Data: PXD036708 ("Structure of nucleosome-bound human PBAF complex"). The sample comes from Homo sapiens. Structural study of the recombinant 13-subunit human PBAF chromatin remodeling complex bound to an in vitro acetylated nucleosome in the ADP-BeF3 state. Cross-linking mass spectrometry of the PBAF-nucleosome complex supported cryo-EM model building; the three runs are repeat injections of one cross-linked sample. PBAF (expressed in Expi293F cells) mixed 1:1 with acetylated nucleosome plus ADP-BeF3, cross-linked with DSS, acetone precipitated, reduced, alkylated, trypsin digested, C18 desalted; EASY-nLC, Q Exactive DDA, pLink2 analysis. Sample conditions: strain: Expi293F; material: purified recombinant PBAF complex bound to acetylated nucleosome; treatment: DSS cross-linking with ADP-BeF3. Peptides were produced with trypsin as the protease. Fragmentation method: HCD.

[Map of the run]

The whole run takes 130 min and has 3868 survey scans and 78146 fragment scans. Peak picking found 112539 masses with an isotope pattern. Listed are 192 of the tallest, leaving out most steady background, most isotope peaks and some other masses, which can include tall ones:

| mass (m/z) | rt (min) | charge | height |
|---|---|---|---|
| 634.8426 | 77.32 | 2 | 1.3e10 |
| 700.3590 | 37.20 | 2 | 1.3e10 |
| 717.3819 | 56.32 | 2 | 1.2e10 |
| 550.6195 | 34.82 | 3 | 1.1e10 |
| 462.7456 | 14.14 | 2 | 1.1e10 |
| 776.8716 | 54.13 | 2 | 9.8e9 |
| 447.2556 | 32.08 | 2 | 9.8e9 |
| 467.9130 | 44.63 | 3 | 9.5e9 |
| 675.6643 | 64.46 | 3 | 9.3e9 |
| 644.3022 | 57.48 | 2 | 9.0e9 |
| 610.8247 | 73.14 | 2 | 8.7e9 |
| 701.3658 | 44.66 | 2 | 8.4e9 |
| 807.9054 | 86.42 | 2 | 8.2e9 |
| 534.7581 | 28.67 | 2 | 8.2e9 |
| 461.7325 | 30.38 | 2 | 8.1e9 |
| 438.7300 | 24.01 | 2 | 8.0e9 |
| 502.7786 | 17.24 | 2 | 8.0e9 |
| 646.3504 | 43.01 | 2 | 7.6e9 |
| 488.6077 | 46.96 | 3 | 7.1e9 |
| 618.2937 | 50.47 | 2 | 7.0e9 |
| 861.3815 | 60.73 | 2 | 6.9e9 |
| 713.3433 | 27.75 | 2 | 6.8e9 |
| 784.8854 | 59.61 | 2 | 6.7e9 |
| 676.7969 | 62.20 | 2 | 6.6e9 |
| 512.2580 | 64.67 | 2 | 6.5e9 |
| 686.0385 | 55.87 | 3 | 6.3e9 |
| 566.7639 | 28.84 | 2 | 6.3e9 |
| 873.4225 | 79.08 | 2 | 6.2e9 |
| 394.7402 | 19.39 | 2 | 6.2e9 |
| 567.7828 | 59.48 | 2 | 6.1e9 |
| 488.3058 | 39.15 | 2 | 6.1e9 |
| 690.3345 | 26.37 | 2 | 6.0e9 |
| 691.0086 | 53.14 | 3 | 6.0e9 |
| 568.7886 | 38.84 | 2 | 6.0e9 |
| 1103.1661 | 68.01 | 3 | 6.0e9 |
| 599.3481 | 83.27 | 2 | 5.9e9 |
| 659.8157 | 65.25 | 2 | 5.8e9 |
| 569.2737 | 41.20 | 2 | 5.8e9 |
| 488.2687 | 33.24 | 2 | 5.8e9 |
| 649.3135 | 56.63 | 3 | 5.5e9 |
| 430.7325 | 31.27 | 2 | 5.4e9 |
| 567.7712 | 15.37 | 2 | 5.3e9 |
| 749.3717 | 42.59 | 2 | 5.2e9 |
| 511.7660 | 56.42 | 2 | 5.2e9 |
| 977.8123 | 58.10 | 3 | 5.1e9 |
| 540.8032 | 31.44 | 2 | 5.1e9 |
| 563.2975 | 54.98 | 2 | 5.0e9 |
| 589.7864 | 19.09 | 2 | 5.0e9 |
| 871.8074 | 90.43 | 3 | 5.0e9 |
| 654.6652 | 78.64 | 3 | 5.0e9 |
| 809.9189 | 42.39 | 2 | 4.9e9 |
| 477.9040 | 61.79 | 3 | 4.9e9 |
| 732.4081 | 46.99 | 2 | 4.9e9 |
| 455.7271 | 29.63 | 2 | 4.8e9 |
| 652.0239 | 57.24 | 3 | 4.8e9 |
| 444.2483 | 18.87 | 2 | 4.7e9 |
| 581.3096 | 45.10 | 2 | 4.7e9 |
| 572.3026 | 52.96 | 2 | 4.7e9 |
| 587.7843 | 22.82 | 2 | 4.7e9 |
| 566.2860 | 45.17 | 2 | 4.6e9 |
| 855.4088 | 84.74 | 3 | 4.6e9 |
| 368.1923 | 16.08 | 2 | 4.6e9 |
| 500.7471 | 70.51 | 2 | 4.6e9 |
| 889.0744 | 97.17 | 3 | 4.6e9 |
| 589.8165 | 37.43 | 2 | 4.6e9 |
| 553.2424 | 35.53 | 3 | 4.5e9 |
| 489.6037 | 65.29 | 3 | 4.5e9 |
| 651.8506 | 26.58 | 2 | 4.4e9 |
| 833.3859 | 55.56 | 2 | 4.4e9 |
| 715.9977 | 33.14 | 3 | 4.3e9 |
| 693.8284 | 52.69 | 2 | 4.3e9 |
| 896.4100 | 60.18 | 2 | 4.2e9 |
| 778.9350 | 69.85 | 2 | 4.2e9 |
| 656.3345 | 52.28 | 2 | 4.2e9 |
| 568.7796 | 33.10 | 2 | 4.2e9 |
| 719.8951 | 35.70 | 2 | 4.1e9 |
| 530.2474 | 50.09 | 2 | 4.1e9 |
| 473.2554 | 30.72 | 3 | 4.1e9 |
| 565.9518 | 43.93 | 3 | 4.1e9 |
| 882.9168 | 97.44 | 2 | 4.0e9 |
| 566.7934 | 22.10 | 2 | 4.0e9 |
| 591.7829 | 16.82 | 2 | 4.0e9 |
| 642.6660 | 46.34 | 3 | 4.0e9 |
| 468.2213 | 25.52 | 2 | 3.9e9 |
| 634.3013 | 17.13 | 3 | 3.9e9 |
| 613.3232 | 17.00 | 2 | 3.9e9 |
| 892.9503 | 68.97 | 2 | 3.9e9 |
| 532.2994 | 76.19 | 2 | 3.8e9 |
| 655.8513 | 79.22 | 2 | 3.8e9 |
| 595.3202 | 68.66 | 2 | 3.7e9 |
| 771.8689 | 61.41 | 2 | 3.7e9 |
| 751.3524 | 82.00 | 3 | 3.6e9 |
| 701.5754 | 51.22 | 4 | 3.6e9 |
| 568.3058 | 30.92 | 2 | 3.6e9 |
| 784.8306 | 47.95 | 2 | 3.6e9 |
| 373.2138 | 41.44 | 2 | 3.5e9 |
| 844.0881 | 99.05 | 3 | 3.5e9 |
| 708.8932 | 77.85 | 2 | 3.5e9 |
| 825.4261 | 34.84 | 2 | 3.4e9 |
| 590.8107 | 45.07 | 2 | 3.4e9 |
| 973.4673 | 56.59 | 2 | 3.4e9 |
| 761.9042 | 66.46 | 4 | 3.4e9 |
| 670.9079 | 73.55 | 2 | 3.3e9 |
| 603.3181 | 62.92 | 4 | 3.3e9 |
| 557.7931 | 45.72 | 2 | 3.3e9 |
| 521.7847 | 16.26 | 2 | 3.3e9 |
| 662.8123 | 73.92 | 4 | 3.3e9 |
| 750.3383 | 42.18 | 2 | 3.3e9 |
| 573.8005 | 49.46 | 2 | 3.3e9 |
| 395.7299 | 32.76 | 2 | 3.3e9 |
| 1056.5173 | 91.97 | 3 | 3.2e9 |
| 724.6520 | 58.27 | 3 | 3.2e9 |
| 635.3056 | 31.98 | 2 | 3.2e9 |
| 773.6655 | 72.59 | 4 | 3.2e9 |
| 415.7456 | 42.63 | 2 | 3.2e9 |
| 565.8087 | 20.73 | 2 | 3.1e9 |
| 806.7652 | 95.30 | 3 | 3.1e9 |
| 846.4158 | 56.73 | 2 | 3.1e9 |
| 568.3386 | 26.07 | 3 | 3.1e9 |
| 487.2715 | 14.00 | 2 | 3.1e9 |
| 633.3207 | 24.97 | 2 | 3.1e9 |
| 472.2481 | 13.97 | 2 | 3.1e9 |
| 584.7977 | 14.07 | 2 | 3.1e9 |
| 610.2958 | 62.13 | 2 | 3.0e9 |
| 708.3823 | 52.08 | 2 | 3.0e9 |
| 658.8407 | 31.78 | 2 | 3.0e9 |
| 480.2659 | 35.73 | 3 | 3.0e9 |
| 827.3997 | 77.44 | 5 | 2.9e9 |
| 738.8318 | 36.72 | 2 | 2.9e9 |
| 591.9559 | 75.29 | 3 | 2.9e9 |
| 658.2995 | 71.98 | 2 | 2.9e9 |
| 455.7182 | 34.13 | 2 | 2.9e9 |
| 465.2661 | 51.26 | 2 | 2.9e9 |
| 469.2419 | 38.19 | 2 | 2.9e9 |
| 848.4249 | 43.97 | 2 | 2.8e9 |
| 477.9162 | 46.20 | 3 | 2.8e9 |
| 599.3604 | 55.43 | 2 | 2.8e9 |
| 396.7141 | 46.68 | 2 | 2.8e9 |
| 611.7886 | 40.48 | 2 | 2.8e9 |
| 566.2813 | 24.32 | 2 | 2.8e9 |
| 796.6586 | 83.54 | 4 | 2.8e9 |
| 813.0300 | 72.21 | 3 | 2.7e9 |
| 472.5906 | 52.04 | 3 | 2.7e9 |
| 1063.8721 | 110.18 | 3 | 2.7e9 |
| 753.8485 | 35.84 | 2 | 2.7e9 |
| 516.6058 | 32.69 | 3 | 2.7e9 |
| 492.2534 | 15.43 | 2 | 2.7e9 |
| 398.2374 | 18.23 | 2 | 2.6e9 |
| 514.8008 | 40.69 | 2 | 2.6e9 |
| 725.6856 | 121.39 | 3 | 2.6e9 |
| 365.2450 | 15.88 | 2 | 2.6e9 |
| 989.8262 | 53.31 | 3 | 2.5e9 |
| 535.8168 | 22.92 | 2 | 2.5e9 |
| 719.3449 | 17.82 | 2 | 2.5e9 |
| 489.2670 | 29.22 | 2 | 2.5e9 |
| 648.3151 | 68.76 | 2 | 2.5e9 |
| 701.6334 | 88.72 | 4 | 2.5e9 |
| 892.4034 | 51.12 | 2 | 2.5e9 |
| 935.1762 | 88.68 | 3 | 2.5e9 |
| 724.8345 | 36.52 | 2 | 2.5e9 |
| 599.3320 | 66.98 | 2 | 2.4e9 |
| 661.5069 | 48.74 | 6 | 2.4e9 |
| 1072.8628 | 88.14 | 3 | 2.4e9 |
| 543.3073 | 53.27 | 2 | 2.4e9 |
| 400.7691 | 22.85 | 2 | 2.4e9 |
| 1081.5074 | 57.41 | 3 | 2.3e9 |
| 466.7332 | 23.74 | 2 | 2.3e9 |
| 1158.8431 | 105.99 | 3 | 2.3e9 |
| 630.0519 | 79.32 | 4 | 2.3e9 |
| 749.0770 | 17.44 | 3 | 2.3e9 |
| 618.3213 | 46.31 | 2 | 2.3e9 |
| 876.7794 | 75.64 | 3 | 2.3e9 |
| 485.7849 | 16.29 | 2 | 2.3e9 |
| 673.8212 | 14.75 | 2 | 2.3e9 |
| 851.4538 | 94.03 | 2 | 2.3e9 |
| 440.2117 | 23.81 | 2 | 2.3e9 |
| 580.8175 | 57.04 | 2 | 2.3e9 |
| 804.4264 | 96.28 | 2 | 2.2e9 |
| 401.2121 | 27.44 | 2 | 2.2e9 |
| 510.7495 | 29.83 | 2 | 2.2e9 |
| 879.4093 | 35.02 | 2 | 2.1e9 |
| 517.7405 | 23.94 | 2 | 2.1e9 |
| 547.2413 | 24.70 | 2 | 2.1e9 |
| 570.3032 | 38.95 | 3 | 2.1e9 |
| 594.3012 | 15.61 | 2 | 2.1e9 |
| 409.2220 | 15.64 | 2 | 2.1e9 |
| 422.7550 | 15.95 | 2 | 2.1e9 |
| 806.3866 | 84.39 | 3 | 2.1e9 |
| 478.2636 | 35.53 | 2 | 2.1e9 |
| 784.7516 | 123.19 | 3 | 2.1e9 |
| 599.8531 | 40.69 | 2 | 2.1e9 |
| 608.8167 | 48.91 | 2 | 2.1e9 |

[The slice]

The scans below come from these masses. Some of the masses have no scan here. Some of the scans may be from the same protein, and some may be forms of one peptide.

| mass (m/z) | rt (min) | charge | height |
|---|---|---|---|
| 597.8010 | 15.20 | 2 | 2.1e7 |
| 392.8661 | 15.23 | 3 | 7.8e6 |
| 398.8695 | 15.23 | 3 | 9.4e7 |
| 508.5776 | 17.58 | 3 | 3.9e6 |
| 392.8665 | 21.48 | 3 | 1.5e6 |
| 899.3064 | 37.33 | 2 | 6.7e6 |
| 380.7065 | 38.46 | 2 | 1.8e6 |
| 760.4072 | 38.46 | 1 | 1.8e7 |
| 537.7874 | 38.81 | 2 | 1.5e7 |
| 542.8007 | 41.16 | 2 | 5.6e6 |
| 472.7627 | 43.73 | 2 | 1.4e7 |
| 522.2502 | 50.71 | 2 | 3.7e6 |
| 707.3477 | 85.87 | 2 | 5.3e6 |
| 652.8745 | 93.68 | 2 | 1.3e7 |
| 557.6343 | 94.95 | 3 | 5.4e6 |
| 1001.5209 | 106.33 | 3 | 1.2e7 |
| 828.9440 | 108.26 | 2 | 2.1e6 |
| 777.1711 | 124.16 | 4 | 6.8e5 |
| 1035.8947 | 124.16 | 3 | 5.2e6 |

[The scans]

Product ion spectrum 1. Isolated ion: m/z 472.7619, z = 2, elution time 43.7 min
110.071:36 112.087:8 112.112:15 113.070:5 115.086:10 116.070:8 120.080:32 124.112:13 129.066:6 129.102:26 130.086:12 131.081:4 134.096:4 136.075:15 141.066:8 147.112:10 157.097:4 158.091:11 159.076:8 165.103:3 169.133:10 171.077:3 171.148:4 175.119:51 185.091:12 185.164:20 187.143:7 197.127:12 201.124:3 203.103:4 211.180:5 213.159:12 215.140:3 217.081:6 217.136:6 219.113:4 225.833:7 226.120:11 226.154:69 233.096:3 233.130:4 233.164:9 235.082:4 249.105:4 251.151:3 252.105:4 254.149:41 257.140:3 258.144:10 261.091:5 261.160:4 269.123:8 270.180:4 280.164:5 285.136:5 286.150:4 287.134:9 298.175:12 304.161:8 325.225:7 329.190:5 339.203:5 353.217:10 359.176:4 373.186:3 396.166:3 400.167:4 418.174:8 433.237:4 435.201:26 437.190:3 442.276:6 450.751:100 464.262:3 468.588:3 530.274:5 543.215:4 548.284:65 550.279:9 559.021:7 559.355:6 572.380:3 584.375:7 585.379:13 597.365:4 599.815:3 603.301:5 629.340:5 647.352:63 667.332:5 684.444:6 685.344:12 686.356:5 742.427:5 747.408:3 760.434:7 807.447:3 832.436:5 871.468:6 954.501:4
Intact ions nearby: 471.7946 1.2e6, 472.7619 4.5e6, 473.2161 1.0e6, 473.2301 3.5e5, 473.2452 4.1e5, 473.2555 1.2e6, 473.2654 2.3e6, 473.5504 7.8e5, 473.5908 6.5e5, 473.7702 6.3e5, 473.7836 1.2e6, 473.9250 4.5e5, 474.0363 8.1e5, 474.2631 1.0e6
Peak assignments: 175.119 = y1, 304.161 = y2, 435.201 = y3, 548.284 = y4, 647.352 = y5, 760.434 = y6, 185.091 = b2, 298.175 = b3, 158.091 = y1-NH3, 286.150 = y2-H2O, 287.134 = y2-NH3, 418.174 = y3-NH3, 530.274 = y4-H2O, 629.340 = y5-H2O, 742.427 = y6-H2O, 280.164 = b3-H2O, 157.097 = a2, 270.180 = a3, 112.087 = immonium R-NH3
Sequence: T(-18.01)TLVIMER
Chance of being right: 45%
Not ruled out: TT(-18.01)LVIMER, 45%

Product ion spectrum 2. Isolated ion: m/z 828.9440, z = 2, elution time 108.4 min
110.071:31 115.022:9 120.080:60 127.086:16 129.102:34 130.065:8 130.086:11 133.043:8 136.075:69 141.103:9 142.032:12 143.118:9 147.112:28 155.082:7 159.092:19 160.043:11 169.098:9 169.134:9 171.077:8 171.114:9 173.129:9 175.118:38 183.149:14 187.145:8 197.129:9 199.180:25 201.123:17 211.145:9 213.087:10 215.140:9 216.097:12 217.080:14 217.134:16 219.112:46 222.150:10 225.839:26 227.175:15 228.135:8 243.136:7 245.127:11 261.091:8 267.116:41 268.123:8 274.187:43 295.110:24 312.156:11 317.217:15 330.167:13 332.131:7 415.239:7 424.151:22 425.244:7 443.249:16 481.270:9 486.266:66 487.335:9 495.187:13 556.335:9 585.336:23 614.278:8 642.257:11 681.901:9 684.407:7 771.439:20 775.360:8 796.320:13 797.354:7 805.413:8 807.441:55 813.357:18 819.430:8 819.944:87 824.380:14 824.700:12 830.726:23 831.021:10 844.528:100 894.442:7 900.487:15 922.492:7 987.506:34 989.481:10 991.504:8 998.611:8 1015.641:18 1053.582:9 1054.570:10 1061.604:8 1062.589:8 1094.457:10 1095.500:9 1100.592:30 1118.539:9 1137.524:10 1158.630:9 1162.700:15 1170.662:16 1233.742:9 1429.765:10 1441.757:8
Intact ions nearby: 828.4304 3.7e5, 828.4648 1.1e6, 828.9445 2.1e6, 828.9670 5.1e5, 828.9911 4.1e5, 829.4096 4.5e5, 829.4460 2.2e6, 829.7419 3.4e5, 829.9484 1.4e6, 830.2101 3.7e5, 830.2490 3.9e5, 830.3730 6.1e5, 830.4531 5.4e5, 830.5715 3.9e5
Peak assignments: 147.112 = y1, 317.217 = y3, 844.528 = y8, 1015.641 = y9, 1162.700 = y10, 1233.742 = y11, 681.901 = y12 2+, 295.110 = b2, 424.151 = b3, 495.187 = b4, 642.257 = b5, 813.357 = b6, 129.102 = y1-H2O, 130.086 = y1-NH3, 998.611 = y9-NH3, 796.320 = b6-NH3, 267.116 = a2, 819.944 = parent-H2O 2+, 228.135 = GIG internal, 585.336 = PFLGIG internal, 120.080 = immonium F, 136.075 = immonium Y
Sequence: YMEAFK(+43.01)PFLGIGLK
Chance of being right: 90%
Not ruled out: none in contention

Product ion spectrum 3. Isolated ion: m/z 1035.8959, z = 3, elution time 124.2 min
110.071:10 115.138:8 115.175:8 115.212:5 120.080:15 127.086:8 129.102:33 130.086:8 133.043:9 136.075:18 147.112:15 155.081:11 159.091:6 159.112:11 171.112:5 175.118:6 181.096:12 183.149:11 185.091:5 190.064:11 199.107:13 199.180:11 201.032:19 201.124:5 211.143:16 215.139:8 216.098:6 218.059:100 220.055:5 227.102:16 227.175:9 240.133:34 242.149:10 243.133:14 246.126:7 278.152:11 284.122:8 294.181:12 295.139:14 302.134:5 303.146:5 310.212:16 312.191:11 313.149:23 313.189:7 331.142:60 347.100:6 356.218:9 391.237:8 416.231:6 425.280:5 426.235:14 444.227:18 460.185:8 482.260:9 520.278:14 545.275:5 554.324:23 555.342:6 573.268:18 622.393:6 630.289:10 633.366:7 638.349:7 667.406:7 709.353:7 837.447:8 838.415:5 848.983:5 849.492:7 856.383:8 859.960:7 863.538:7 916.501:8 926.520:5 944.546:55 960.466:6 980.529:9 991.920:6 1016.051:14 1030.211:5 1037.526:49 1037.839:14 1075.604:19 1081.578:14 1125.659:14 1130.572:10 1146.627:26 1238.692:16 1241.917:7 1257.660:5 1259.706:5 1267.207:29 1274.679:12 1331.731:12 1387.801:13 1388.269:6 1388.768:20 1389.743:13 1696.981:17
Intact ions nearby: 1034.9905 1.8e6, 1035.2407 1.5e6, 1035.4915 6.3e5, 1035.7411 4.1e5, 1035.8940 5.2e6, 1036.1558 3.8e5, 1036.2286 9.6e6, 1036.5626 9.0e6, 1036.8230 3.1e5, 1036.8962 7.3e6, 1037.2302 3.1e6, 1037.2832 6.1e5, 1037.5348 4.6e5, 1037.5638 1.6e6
Peak assignments: 147.112 = y1, 278.152 = y2, 391.237 = y3, 520.278 = y4, 633.366 = y5, 944.546 = y8, 1146.627 = y10, 1274.679 = y11, 1696.981 = y15, 848.983 = y15 2+, 1125.659 = y20 2+, 1238.692 = y22 2+, 1267.207 = y23 2+, 1331.731 = y24 2+, 1388.269 = y25 2+, 218.059 = b2, 331.142 = b3, 444.227 = b4, 573.268 = b5, 630.289 = b6, 856.383 = b8, 859.960 = b16 2+, 916.501 = b17 2+, 980.529 = b18 2+, 1016.051 = b19 2+, 1081.578 = b20 2+, 129.102 = y1-H2O, 130.086 = y1-NH3, 1257.660 = y11-NH3, 190.064 = a2, 303.146 = a3, 416.231 = a4, 545.275 = a5, 1030.211 = parent-NH3 3+, 127.086 = GP-CO internal, 155.081 = GP internal, 171.112 = PT-CO internal, 181.096 = PT-H2O internal, 183.149 = PL-CO internal, 185.091 = PS internal, 199.107 = PT internal, 199.180 = IL-CO internal, 211.143 = PL internal, 215.139 = TL internal, 216.098 = SQ internal, 227.102 = PE internal, 227.175 = IL internal, 242.149 = QL internal, 243.133 = LE internal, 284.122 = EGP internal, 294.181 = PTL-H2O internal, 295.139 = PSQ-H2O internal, 310.212 = PLV internal, 312.191 = PTL internal, 313.149 = PSQ internal, 313.189 = IQA internal, 356.218 = ILE internal, 426.235 = PSQL internal, 554.324 = PSQLK internal, 622.393 = PLVIQA internal, 667.406 = PTLIEL internal, 133.043 = immonium C(cam), 849.492 = y15 2+ iso1
Sequence: GC(+57.02)ILEGPEPSQLKPLVIQAMPTLIELMK
Chance of being right: 99%
Not ruled out: none in contention

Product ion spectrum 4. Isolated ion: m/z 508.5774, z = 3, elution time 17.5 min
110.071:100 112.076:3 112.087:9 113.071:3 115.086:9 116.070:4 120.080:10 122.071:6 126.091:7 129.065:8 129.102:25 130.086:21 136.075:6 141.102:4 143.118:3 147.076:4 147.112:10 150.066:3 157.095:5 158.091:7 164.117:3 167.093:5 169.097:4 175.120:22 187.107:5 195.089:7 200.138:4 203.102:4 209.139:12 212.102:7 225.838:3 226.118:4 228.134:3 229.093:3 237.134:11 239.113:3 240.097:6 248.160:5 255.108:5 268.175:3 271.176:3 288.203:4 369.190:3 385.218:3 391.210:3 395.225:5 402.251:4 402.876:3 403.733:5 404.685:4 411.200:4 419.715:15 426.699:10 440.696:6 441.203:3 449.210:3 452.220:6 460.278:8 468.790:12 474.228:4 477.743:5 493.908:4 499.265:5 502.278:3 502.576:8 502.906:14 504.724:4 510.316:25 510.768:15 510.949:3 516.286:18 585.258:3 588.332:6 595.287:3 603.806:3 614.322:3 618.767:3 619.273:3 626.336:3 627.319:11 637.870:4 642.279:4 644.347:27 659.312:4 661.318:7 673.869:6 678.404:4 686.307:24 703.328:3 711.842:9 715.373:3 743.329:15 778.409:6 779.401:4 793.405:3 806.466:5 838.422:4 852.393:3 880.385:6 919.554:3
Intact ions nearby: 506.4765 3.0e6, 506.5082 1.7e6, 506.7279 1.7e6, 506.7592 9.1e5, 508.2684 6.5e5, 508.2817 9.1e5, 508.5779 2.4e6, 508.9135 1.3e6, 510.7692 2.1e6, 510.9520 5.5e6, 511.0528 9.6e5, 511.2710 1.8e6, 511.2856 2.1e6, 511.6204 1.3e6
Peak assignments: 175.120 = y1, 288.203 = y2, 516.286 = y4, 644.347 = y5, 838.422 = y7, 419.715 = y7 2+, 603.806 = y10 2+, 402.876 = y10 3+, 661.318 = y11 2+, 711.842 = y12 2+, 203.102 = b2, 474.228 = b4, 686.307 = b6, 743.329 = b7, 880.385 = b8, 440.696 = b8 2+, 504.724 = b9 2+, 618.767 = b11 2+, 158.091 = y1-NH3, 271.176 = y2-NH3, 385.218 = y3-NH3, 499.265 = y4-NH3, 627.319 = y5-NH3, 411.200 = y7-NH3 2+, 595.287 = y10-NH3 2+, 703.328 = y12-NH3 2+, 852.393 = a8, 502.576 = parent-H2O 3+, 502.906 = parent-NH3 3+, 167.093 = GH-CO internal, 195.089 = GH internal, 200.138 = NL-CO internal, 228.134 = NL internal, 229.093 = NN internal, 110.071 = immonium H, 112.087 = immonium R-NH3, 619.273 = b11 2+ iso1
Sequence: TTDRPDGHQNNLR
Chance of being right: 99%
Not ruled out: none in contention

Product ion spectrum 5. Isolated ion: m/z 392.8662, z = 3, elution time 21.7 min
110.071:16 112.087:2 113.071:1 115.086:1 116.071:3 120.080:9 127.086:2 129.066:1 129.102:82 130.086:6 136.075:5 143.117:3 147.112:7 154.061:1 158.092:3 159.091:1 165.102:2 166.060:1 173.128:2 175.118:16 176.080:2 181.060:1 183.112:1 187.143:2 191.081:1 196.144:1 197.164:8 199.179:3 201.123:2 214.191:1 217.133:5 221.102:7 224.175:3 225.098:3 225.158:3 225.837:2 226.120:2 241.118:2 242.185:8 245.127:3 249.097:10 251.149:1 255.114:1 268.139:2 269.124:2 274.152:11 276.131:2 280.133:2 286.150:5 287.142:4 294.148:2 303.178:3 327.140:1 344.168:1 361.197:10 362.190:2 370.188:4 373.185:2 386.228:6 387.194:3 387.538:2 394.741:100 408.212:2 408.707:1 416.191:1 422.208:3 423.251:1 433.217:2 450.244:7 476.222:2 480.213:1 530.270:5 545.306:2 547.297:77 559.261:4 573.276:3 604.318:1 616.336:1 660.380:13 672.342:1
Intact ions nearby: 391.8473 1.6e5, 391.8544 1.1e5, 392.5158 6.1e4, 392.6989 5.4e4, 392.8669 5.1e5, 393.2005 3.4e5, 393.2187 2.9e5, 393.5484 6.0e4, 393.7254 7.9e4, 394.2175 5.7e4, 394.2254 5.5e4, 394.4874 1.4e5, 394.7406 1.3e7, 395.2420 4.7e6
Peak assignments: 175.118 = y1, 361.197 = y2, 476.222 = y3, 573.276 = y4, 287.142 = y4 2+, 408.212 = y6 2+, 249.097 = b2, 604.318 = b5, 158.092 = y1-NH3, 294.148 = b5-NH3 2+, 221.102 = a2, 387.194 = parent-NH3 3+, 110.071 = immonium H, 112.087 = immonium R-NH3, 159.091 = immonium W
Sequence: (-18.01)-EHIKNPDWR
Chance of being right: 25%
Not ruled out: other, 75%

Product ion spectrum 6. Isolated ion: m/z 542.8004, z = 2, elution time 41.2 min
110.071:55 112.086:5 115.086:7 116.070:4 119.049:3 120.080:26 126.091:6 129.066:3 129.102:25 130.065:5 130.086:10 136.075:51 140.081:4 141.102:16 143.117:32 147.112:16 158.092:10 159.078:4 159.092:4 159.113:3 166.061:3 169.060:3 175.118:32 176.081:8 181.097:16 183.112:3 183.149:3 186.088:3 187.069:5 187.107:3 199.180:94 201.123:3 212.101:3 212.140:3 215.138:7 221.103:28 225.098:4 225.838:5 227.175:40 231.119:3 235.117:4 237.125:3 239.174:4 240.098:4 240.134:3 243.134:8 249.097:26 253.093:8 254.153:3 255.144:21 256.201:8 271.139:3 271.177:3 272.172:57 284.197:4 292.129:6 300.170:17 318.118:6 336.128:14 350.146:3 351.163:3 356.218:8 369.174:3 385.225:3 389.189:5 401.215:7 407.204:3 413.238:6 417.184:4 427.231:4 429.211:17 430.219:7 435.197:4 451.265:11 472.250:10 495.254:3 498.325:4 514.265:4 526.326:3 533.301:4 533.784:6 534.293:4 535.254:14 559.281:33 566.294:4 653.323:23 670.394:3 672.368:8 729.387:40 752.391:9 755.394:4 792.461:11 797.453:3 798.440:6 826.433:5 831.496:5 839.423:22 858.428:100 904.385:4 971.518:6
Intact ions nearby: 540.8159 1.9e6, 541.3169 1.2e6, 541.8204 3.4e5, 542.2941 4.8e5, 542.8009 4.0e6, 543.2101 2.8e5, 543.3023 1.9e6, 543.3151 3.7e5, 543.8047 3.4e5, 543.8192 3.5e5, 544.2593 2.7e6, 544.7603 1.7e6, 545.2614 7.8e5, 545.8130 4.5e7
Peak assignments: 175.118 = y1, 272.172 = y2, 401.215 = y3, 472.250 = y4, 559.281 = y5, 672.368 = y6, 729.387 = y7, 858.428 = y8, 971.518 = y9, 227.175 = b2, 356.218 = b3, 413.238 = b4, 526.326 = b5, 158.092 = y1-NH3, 255.144 = y2-NH3, 271.139 = y5-H2O 2+, 199.180 = a2, 498.325 = a5, 534.293 = parent-NH3 2+, 183.112 = LS-H2O internal, 201.123 = LS internal, 215.138 = IE-CO internal, 243.134 = IE internal, 112.086 = immonium R-NH3
Sequence: LIEGLSAEPR
Chance of being right: 99%
Not ruled out: none in contention

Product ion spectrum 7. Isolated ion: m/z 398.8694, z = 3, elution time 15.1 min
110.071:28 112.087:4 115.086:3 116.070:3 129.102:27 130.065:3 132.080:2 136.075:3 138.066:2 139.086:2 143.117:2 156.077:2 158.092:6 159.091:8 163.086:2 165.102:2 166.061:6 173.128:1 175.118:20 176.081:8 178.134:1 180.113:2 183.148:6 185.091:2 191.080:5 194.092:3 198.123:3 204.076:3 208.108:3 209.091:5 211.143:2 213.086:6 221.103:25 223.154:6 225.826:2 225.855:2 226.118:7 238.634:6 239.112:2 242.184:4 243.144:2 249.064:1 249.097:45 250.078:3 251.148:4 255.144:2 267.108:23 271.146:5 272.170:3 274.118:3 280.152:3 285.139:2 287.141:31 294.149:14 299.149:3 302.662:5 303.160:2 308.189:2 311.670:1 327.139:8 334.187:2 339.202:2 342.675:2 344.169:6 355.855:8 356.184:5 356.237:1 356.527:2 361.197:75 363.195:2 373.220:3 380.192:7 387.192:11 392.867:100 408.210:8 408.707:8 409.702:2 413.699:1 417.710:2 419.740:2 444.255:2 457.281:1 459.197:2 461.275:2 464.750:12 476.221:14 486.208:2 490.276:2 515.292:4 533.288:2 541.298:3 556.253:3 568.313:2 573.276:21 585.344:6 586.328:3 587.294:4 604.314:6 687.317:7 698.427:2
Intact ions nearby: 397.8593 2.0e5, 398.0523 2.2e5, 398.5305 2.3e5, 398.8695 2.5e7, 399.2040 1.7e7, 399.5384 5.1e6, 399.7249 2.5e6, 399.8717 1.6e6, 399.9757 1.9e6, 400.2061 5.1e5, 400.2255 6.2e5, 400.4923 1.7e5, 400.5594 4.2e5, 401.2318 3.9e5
Peak assignments: 175.118 = y1, 361.197 = y2, 476.221 = y3, 573.276 = y4, 287.141 = y4 2+, 687.317 = y5, 408.210 = y6 2+, 464.750 = y7 2+, 533.288 = y8 2+, 355.855 = y8 3+, 267.108 = b2, 380.192 = b3, 311.670 = b5 2+, 417.710 = b7 2+, 158.092 = y1-NH3, 459.197 = y3-NH3, 556.253 = y4-NH3, 249.097 = b2-H2O, 490.276 = b4-H2O, 604.314 = b5-H2O, 302.662 = b5-H2O 2+, 408.707 = b7-H2O 2+, 239.112 = a2, 392.867 = parent-H2O 3+, 185.091 = PD-CO internal, 213.086 = PD internal, 223.154 = HI-CO internal, 242.184 = IK internal, 243.144 = KN internal, 251.148 = HI internal, 110.071 = immonium H, 112.087 = immonium R-NH3, 159.091 = immonium W
Sequence: EHIKNPDWR
Chance of being right: 99%
Not ruled out: none in contention

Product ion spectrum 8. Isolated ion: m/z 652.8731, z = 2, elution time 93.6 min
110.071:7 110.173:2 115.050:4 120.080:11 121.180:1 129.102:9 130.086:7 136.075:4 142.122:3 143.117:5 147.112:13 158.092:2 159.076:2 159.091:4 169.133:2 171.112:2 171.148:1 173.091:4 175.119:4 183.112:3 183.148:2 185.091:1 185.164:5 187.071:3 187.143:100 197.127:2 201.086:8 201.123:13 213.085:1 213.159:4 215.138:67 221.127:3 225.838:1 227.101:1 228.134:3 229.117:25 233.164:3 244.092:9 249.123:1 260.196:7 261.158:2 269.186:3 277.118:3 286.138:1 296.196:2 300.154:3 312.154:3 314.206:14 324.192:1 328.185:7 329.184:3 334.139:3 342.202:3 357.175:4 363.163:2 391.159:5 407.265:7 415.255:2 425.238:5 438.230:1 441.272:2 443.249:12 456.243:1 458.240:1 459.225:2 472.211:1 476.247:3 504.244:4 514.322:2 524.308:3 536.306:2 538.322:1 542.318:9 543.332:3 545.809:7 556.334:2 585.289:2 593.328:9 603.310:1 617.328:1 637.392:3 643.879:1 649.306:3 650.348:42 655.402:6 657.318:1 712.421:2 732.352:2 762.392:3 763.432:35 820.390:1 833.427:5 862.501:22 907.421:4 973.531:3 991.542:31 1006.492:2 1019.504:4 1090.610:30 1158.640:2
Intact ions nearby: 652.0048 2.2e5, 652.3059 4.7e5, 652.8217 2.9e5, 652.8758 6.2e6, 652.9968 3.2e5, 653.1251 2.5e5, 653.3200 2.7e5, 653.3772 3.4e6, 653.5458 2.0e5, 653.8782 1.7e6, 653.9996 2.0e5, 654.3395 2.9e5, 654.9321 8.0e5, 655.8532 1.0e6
Peak assignments: 147.112 = y1, 260.196 = y2, 407.265 = y3, 536.306 = y4, 593.328 = y5, 650.348 = y6, 763.432 = y7, 862.501 = y8, 991.542 = y9, 1090.610 = y10, 545.809 = y10 2+, 215.138 = b2, 314.206 = b3, 443.249 = b4, 542.318 = b5, 655.402 = b6, 712.421 = b7, 1158.640 = b11, 129.102 = y1-H2O, 130.086 = y1-NH3, 973.531 = y9-H2O, 197.127 = b2-H2O, 296.196 = b3-H2O, 425.238 = b4-H2O, 524.308 = b5-H2O, 637.392 = b6-H2O, 187.143 = a2, 415.255 = a4, 514.322 = a5, 115.050 = GG internal, 143.117 = LG-CO internal, 159.076 = GE-CO internal, 171.112 = LG internal, 185.164 = LV-CO internal, 187.071 = GE internal, 201.123 = VE-CO internal, 213.159 = LV internal, 228.134 = LGG internal, 229.117 = VE internal, 233.164 = FL-CO internal, 244.092 = GGE internal, 249.123 = EF-CO internal, 261.158 = FL internal, 277.118 = EF internal, 324.192 = LVE-H2O internal, 328.185 = VEV internal, 334.139 = GEF internal, 342.202 = LVE internal, 357.175 = LGGE internal, 391.159 = GGEF internal, 441.272 = LVEV internal, 120.080 = immonium F
Sequence: TLVEVLGGEFLK
Chance of being right: 99%
Not ruled out: none in contention

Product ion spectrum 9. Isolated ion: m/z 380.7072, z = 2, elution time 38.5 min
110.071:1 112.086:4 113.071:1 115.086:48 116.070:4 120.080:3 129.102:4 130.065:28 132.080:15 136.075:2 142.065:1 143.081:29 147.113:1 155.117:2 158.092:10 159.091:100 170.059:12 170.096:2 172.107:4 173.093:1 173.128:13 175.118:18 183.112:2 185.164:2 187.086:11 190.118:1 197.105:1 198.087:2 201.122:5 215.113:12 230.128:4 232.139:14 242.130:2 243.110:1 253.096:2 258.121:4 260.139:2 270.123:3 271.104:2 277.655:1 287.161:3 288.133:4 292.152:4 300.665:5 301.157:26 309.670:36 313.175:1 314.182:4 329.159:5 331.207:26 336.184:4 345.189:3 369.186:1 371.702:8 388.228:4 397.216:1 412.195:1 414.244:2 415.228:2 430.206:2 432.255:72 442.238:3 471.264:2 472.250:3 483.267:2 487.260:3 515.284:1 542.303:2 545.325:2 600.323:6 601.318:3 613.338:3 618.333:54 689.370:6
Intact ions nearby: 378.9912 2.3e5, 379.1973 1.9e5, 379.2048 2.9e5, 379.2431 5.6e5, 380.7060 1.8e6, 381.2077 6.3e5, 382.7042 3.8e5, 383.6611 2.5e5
Peak assignments: 175.118 = y1, 232.139 = y2, 331.207 = y3, 432.255 = y4, 618.333 = y5, 309.670 = y5 2+, 689.370 = y6, 345.189 = y6 2+, 143.081 = b2, 329.159 = b3, 430.206 = b4, 158.092 = y1-NH3, 215.113 = y2-NH3, 314.182 = y3-NH3, 414.244 = y4-H2O, 415.228 = y4-NH3, 600.323 = y5-H2O, 300.665 = y5-H2O 2+, 301.157 = y5-NH3 2+, 336.184 = y6-H2O 2+, 412.195 = b4-H2O, 115.086 = a2, 371.702 = parent-H2O 2+, 173.128 = TV-CO internal, 183.112 = TV-H2O internal, 201.122 = TV internal, 230.128 = AW-CO internal, 258.121 = AW internal, 260.139 = WT-CO internal, 270.123 = WT-H2O internal, 288.133 = WT internal, 112.086 = immonium R-NH3, 159.091 = immonium W
Sequence: AAWTVGR
Chance of being right: 99%
Not ruled out: none in contention

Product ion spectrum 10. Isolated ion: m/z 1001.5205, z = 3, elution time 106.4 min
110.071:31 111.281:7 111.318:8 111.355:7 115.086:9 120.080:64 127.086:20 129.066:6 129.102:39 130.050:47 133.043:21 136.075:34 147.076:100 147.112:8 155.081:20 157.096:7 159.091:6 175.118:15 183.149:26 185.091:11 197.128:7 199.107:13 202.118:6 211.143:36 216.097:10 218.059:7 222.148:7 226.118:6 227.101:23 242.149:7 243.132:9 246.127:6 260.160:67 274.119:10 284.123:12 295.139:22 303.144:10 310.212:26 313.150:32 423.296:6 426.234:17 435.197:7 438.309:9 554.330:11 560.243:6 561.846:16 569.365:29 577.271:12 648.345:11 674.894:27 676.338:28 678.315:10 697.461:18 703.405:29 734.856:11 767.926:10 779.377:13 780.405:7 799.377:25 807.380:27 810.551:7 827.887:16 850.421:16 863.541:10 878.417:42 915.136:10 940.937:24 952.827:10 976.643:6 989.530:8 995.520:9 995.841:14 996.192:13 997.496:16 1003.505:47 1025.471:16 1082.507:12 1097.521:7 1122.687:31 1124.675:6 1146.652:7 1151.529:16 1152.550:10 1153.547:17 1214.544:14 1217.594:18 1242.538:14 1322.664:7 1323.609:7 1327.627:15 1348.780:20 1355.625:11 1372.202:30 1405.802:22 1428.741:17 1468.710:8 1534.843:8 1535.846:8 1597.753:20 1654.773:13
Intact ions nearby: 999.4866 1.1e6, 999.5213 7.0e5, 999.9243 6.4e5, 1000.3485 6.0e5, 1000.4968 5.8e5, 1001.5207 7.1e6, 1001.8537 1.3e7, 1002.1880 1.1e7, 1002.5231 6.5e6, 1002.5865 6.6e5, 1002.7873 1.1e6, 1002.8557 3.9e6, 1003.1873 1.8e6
Peak assignments: 147.076 = y1, 260.160 = y2, 569.365 = y5, 697.461 = y6, 1122.687 = y10, 561.846 = y10 2+, 1348.780 = y12, 674.894 = y12 2+, 1405.802 = y13, 703.405 = y13 2+, 1534.843 = y14, 767.926 = y14 2+, 989.530 = y18 2+, 435.197 = b3, 577.271 = b5, 676.338 = b6, 807.380 = b7, 878.417 = b8, 1082.507 = b10, 1242.538 = b11, 1355.625 = b12, 678.315 = b12 2+, 1468.710 = b13, 734.856 = b13 2+, 1597.753 = b14, 799.377 = b14 2+, 1654.773 = b15, 827.887 = b15 2+, 940.937 = b17 2+, 1153.547 = b21 2+, 1217.594 = b22 2+, 1322.664 = b24 2+, 1372.202 = b25 2+, 1428.741 = b26 2+, 129.066 = y1-H2O, 130.050 = y1-NH3, 242.149 = y2-H2O, 243.132 = y2-NH3, 303.144 = b2-NH3, 560.243 = b5-NH3, 648.345 = a6, 850.421 = a8, 1214.544 = a11, 1327.627 = a12, 995.520 = parent-H2O 3+, 995.841 = parent-NH3 3+, 127.086 = GP-CO internal, 155.081 = GP internal, 157.096 = PS-CO internal, 183.149 = PL-CO internal, 185.091 = PS internal, 199.107 = PE-CO internal, 211.143 = PL internal, 216.097 = SQ internal, 218.059 = GC(+57.02) internal, 227.101 = PE internal, 246.127 = C(+57.02)I-CO internal, 274.119 = C(+57.02)I internal, 284.123 = EGP internal, 295.139 = PSQ-H2O internal, 310.212 = PLV internal, 313.150 = PSQ internal, 423.296 = PLVI internal, 426.234 = PSQL internal, 438.309 = KPLV internal, 554.330 = PSQLK internal, 120.080 = immonium F, 133.043 = immonium C(cam), 136.075 = immonium Y, 1535.846 = y14 iso1
Sequence: YRDAAVMAFGC(+57.02)ILEGPEPSQLKPLVIQ
Chance of being right: 99%
Not ruled out: none in contention

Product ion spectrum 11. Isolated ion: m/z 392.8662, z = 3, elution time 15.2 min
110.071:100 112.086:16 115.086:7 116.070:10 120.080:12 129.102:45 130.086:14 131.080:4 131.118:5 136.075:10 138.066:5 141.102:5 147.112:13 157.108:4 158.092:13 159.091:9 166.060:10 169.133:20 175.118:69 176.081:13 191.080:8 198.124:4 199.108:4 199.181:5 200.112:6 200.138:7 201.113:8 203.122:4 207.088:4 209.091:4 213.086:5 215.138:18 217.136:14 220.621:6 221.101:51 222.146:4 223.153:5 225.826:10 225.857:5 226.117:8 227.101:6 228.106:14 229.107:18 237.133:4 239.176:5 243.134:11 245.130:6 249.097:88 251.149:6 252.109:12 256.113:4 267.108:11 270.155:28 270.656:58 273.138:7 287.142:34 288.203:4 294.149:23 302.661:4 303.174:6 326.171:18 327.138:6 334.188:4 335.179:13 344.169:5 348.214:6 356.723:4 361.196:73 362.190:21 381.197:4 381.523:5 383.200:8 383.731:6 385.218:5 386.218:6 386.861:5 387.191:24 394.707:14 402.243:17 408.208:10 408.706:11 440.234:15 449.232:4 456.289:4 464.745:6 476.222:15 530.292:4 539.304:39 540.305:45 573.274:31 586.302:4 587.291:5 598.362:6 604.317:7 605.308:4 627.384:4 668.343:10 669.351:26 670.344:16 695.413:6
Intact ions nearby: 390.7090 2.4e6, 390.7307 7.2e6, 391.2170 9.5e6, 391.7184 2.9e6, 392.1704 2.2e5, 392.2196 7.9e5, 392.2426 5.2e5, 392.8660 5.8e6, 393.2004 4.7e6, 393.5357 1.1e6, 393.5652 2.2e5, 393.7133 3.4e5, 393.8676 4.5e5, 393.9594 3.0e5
Peak assignments: none made
Sequence: no reliable match

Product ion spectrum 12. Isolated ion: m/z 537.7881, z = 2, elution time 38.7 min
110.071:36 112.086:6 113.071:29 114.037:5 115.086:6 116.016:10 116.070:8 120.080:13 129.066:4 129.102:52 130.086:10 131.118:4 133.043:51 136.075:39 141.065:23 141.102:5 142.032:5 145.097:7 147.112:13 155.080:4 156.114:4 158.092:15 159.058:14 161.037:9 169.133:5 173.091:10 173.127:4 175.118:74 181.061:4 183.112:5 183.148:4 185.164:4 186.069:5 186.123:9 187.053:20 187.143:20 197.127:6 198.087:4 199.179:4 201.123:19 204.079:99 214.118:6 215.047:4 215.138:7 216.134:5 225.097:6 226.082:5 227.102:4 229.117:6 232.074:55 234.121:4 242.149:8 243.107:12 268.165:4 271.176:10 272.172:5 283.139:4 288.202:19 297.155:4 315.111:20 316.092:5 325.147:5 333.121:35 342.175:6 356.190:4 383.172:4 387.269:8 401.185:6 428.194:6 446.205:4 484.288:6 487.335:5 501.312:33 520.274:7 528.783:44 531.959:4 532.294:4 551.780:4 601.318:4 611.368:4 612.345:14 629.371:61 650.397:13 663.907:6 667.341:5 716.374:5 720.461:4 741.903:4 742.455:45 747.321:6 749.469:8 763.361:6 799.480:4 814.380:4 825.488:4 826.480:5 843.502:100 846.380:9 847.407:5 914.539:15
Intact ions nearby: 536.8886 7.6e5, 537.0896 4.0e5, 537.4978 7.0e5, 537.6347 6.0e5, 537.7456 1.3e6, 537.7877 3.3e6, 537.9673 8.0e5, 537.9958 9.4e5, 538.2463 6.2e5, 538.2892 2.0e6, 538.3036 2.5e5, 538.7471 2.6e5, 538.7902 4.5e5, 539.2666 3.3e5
Peak assignments: 175.118 = y1, 288.202 = y2, 387.269 = y3, 501.312 = y4, 629.371 = y5, 742.455 = y6, 843.502 = y7, 914.539 = y8, 232.074 = b2, 333.121 = b3, 446.205 = b4, 158.092 = y1-NH3, 271.176 = y2-NH3, 484.288 = y4-NH3, 612.345 = y5-NH3, 825.488 = y7-H2O, 826.480 = y7-NH3, 315.111 = b3-H2O, 428.194 = b4-H2O, 133.043 = a1, 204.079 = a2, 528.783 = parent-H2O 2+, 145.097 = AT-CO internal, 155.080 = AT-H2O internal, 173.091 = AT internal, 186.123 = NV-CO internal, 187.143 = TL-CO internal, 197.127 = TL-H2O internal, 214.118 = NV internal, 215.138 = TL internal, 242.149 = LQ internal, 243.107 = QN internal, 342.175 = QNV internal, 356.190 = LQN internal, 112.086 = immonium R-NH3
Sequence: C(+57.02)ATLQNVLR
Chance of being right: 99%
Not ruled out: none in contention

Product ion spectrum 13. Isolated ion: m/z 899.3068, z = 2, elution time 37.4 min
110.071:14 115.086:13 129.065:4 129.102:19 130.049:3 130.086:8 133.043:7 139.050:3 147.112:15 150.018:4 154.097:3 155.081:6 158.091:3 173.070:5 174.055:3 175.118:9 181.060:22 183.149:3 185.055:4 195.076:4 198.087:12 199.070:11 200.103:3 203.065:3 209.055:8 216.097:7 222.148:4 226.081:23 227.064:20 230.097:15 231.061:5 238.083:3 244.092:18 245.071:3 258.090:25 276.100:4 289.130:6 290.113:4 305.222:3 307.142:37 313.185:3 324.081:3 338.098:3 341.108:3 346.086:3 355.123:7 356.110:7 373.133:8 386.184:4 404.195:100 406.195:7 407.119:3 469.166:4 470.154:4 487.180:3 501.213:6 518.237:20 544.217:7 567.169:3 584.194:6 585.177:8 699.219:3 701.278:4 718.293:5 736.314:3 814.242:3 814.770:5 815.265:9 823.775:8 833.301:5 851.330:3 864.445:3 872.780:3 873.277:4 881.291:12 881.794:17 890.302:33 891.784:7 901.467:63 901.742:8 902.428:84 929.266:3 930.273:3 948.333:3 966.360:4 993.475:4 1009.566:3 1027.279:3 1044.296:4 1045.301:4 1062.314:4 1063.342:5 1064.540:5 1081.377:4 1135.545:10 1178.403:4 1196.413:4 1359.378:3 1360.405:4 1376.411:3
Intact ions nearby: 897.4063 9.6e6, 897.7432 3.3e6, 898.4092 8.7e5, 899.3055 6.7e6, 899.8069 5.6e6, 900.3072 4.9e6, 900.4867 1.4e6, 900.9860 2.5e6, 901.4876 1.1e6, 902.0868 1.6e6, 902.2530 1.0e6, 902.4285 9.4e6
Peak assignments: 147.112 = y1, 307.142 = y2, 404.195 = y3, 518.237 = y4, 851.330 = y6, 966.360 = y7, 1081.377 = y8, 1196.413 = y9, 244.092 = b2, 373.133 = b3, 487.180 = b4, 1062.314 = b9, 129.102 = y1-H2O, 130.086 = y1-NH3, 289.130 = y2-H2O, 290.113 = y2-NH3, 386.184 = y3-H2O, 501.213 = y4-NH3, 1178.403 = y9-H2O, 226.081 = b2-H2O, 227.064 = b2-NH3, 355.123 = b3-H2O, 356.110 = b3-NH3, 469.166 = b4-H2O, 470.154 = b4-NH3, 584.194 = b5-H2O, 585.177 = b5-NH3, 699.219 = b6-H2O, 814.242 = b7-H2O, 929.266 = b8-H2O, 1044.296 = b9-H2O, 1376.411 = b11-H2O, 216.097 = a2, 890.302 = parent-H2O 2+, 203.065 = DD-CO internal, 230.097 = PC(+57.02)-CO internal, 231.061 = DD internal, 258.090 = PC(+57.02) internal, 346.086 = DDD internal, 133.043 = immonium C(cam), 1045.301 = b9-H2O iso1
Sequence: QDENDDDDDW(+31.99)NPC(+57.02)K
Chance of being right: 90%
Not ruled out: none in contention

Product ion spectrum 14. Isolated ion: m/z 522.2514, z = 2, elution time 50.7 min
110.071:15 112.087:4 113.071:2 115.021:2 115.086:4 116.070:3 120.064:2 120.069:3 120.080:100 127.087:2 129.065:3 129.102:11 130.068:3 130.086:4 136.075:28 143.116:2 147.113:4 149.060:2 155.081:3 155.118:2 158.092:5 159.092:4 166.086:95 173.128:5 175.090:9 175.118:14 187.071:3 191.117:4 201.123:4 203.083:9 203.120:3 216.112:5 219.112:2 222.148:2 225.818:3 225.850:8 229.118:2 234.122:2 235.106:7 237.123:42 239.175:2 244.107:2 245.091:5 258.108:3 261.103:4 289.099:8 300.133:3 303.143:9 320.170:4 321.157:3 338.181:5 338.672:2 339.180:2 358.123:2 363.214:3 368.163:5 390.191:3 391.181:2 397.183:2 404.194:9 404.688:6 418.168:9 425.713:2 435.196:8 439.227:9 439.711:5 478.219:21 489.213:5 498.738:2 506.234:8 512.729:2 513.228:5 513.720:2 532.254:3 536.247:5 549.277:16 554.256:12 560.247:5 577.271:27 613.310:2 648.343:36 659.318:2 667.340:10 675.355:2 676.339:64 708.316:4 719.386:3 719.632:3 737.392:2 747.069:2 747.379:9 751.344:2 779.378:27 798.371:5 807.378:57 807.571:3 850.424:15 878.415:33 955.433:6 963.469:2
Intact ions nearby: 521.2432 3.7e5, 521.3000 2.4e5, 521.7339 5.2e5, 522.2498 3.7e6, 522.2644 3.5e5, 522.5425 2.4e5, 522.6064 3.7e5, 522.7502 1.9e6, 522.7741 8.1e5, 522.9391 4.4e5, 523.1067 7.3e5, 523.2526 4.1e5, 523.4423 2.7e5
Compared with scan 10, the neutral mass is about 1959.05 Da lighter. The peaks in common include scan 10's b3, b5, b6, b7 and b8.
Peak assignments: 166.086 = y1, 237.123 = y2, 368.163 = y3, 320.170 = b2, 435.196 = b3, 506.234 = b4, 577.271 = b5, 676.339 = b6, 338.672 = b6 2+, 807.378 = b7, 404.194 = b7 2+, 878.415 = b8, 439.711 = b8 2+, 219.112 = y2-H2O, 303.143 = b2-NH3, 418.168 = b3-NH3, 489.213 = b4-NH3, 560.247 = b5-NH3, 659.318 = b6-NH3, 549.277 = a5, 648.343 = a6, 850.424 = a8, 175.090 = MA-CO internal, 187.071 = DA internal, 203.083 = MA internal, 258.108 = DAA internal, 112.087 = immonium R-NH3, 120.080 = immonium F, 136.075 = immonium Y
Sequence: YRDAAVMAF
Chance of being right: 99%
Not ruled out: none in contention

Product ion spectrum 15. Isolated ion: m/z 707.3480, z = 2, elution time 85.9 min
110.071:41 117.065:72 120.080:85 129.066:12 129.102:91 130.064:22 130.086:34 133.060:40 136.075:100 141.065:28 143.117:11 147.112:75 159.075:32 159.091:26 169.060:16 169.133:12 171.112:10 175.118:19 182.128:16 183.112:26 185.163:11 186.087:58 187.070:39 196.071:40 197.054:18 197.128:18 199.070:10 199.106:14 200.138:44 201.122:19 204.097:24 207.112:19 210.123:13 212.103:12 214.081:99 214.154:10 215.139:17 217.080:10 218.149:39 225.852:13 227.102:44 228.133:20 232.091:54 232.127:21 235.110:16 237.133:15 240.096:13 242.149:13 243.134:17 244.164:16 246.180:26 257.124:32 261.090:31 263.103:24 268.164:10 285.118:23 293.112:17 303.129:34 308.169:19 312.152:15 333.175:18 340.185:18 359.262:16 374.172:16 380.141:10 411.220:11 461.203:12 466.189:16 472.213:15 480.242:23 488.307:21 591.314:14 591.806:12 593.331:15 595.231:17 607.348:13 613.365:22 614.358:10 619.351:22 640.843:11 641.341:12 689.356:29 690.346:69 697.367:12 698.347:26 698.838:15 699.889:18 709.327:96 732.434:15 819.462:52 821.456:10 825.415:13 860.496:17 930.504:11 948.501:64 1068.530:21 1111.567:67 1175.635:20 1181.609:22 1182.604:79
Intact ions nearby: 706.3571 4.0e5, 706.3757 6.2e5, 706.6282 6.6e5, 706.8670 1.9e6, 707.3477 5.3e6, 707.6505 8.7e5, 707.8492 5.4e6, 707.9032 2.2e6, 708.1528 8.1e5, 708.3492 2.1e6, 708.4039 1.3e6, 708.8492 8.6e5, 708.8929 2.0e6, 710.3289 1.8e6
Peak assignments: 147.112 = y1, 246.180 = y2, 359.262 = y3, 488.307 = y4, 619.351 = y5, 732.434 = y6, 819.462 = y7, 948.501 = y8, 1111.567 = y9, 1182.604 = y10, 591.806 = y10 2+, 232.091 = b2, 303.129 = b3, 466.189 = b4, 595.231 = b5, 129.102 = y1-H2O, 130.086 = y1-NH3, 214.081 = b2-H2O, 285.118 = b3-H2O, 117.065 = a1, 204.097 = a2, 698.347 = parent-H2O 2+, 698.838 = parent-NH3 2+, 374.172 = LME internal, 380.141 = YES internal, 461.203 = ESLM internal, 136.075 = immonium Y
Sequence: (+57.02)-SSAYESLMEIVK
Chance of being right: 70%
Not ruled out: other, 30%

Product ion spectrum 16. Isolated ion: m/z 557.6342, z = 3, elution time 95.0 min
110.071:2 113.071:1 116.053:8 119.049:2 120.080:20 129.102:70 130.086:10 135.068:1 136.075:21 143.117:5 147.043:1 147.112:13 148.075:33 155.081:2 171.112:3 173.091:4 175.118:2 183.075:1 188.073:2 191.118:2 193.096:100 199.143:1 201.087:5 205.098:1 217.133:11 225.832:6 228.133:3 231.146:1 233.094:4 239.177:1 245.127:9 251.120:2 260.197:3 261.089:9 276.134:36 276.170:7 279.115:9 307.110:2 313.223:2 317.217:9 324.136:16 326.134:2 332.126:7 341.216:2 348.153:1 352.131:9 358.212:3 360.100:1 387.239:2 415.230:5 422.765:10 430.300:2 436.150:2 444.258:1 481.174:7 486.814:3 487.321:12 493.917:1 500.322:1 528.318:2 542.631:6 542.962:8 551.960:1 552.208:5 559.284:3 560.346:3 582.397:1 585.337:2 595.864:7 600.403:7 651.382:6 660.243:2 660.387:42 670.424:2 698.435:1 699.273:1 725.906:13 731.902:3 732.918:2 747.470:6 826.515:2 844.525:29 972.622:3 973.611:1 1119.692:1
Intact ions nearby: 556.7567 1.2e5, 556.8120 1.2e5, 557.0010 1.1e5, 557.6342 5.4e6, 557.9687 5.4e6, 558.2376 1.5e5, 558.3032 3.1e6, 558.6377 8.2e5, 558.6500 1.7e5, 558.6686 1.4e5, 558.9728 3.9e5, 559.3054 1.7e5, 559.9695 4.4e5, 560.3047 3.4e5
Against scan 2, the neutral mass is about 14.01 Da heavier. Shared peaks include scan 2's y1, y3 and y8.
Peak assignments: 147.112 = y1, 260.197 = y2, 317.217 = y3, 430.300 = y4, 487.321 = y5, 600.403 = y6, 747.470 = y7, 844.525 = y8, 422.765 = y8 2+, 972.622 = y9, 486.814 = y9 2+, 1119.692 = y10, 560.346 = y10 2+, 595.864 = y11 2+, 660.387 = y12 2+, 725.906 = y13 2+, 352.131 = b2, 481.174 = b3, 552.208 = b4, 699.273 = b5, 129.102 = y1-H2O, 130.086 = y1-NH3, 651.382 = y12-H2O 2+, 193.096 = a1, 324.136 = a2, 551.960 = parent-NH3 3+, 143.117 = LG-CO internal, 171.112 = LG internal, 173.091 = EA-CO internal, 183.075 = EA-H2O internal, 201.087 = EA internal, 217.133 = PF-CO internal, 228.133 = GIG internal, 233.094 = ME-CO internal, 245.127 = PF internal, 261.089 = ME internal, 276.170 = FK internal, 332.126 = MEA internal, 341.216 = LGIG internal, 348.153 = EAF internal, 358.212 = PFL internal, 415.230 = PFLG internal, 444.258 = AFKP internal, 528.318 = PFLGI internal, 585.337 = PFLGIG internal, 120.080 = immonium F, 136.075 = immonium Y
Sequence: (+57.02)-YMEAFKPFLGIGLK
Chance of being right: 85%
Not ruled out: other, 15%

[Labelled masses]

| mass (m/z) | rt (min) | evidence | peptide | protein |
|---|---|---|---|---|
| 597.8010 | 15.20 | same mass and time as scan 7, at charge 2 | EHIKNPDWR | KPNB1 |
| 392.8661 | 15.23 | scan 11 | unknown | - |
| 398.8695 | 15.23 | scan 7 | EHIKNPDWR | KPNB1 |
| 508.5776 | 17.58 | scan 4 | TTDRPDGHQNNLR | KPNB1 |
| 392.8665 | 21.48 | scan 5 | (-18.01)-EHIKNPDWR (only a guess) | KPNB1, if the peptide is right |
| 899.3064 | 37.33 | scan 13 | QDENDDDDDW(+31.99)NPC(+57.02)K | KPNB1 |
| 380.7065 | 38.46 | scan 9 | AAWTVGR | KPNB1 |
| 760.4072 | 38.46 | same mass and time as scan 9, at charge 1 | AAWTVGR | KPNB1 |
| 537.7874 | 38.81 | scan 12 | C(+57.02)ATLQNVLR | KPNB1 |
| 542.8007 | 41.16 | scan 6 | LIEGLSAEPR | KPNB1 |
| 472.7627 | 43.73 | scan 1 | T(-18.01)TLVIMER (site uncertain) | KPNB1 |
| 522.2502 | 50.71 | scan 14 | YRDAAVMAF | KPNB1 |
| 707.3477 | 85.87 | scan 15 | (+57.02)-SSAYESLMEIVK (uncertain) | KPNB1, if the peptide is right |
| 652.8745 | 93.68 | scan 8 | TLVEVLGGEFLK | KPNB1 |
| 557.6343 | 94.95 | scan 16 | (+57.02)-YMEAFKPFLGIGLK | KPNB1 |
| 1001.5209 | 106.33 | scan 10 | YRDAAVMAFGC(+57.02)ILEGPEPSQLKPLVIQ | KPNB1 |
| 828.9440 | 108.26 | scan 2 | YMEAFK(+43.01)PFLGIGLK | KPNB1 |
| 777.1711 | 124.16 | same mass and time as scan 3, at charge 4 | GC(+57.02)ILEGPEPSQLKPLVIQAMPTLIELMK | KPNB1 |
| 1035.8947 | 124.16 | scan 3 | GC(+57.02)ILEGPEPSQLKPLVIQAMPTLIELMK | KPNB1 |

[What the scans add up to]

- Scans 1, 2, 3, 4, 6, 7, 8, 9, 10, 12, 13, 14 and 16: 12 peptides of Importin subunit beta-1 (KPNB1, Q14974). These scans cover residues 333-346, 373-418, 428-434, 456-465, 513-525, 550-557, 585-593 and 634-659 of its 876 residues. Scans 5 and 15 may belong here too.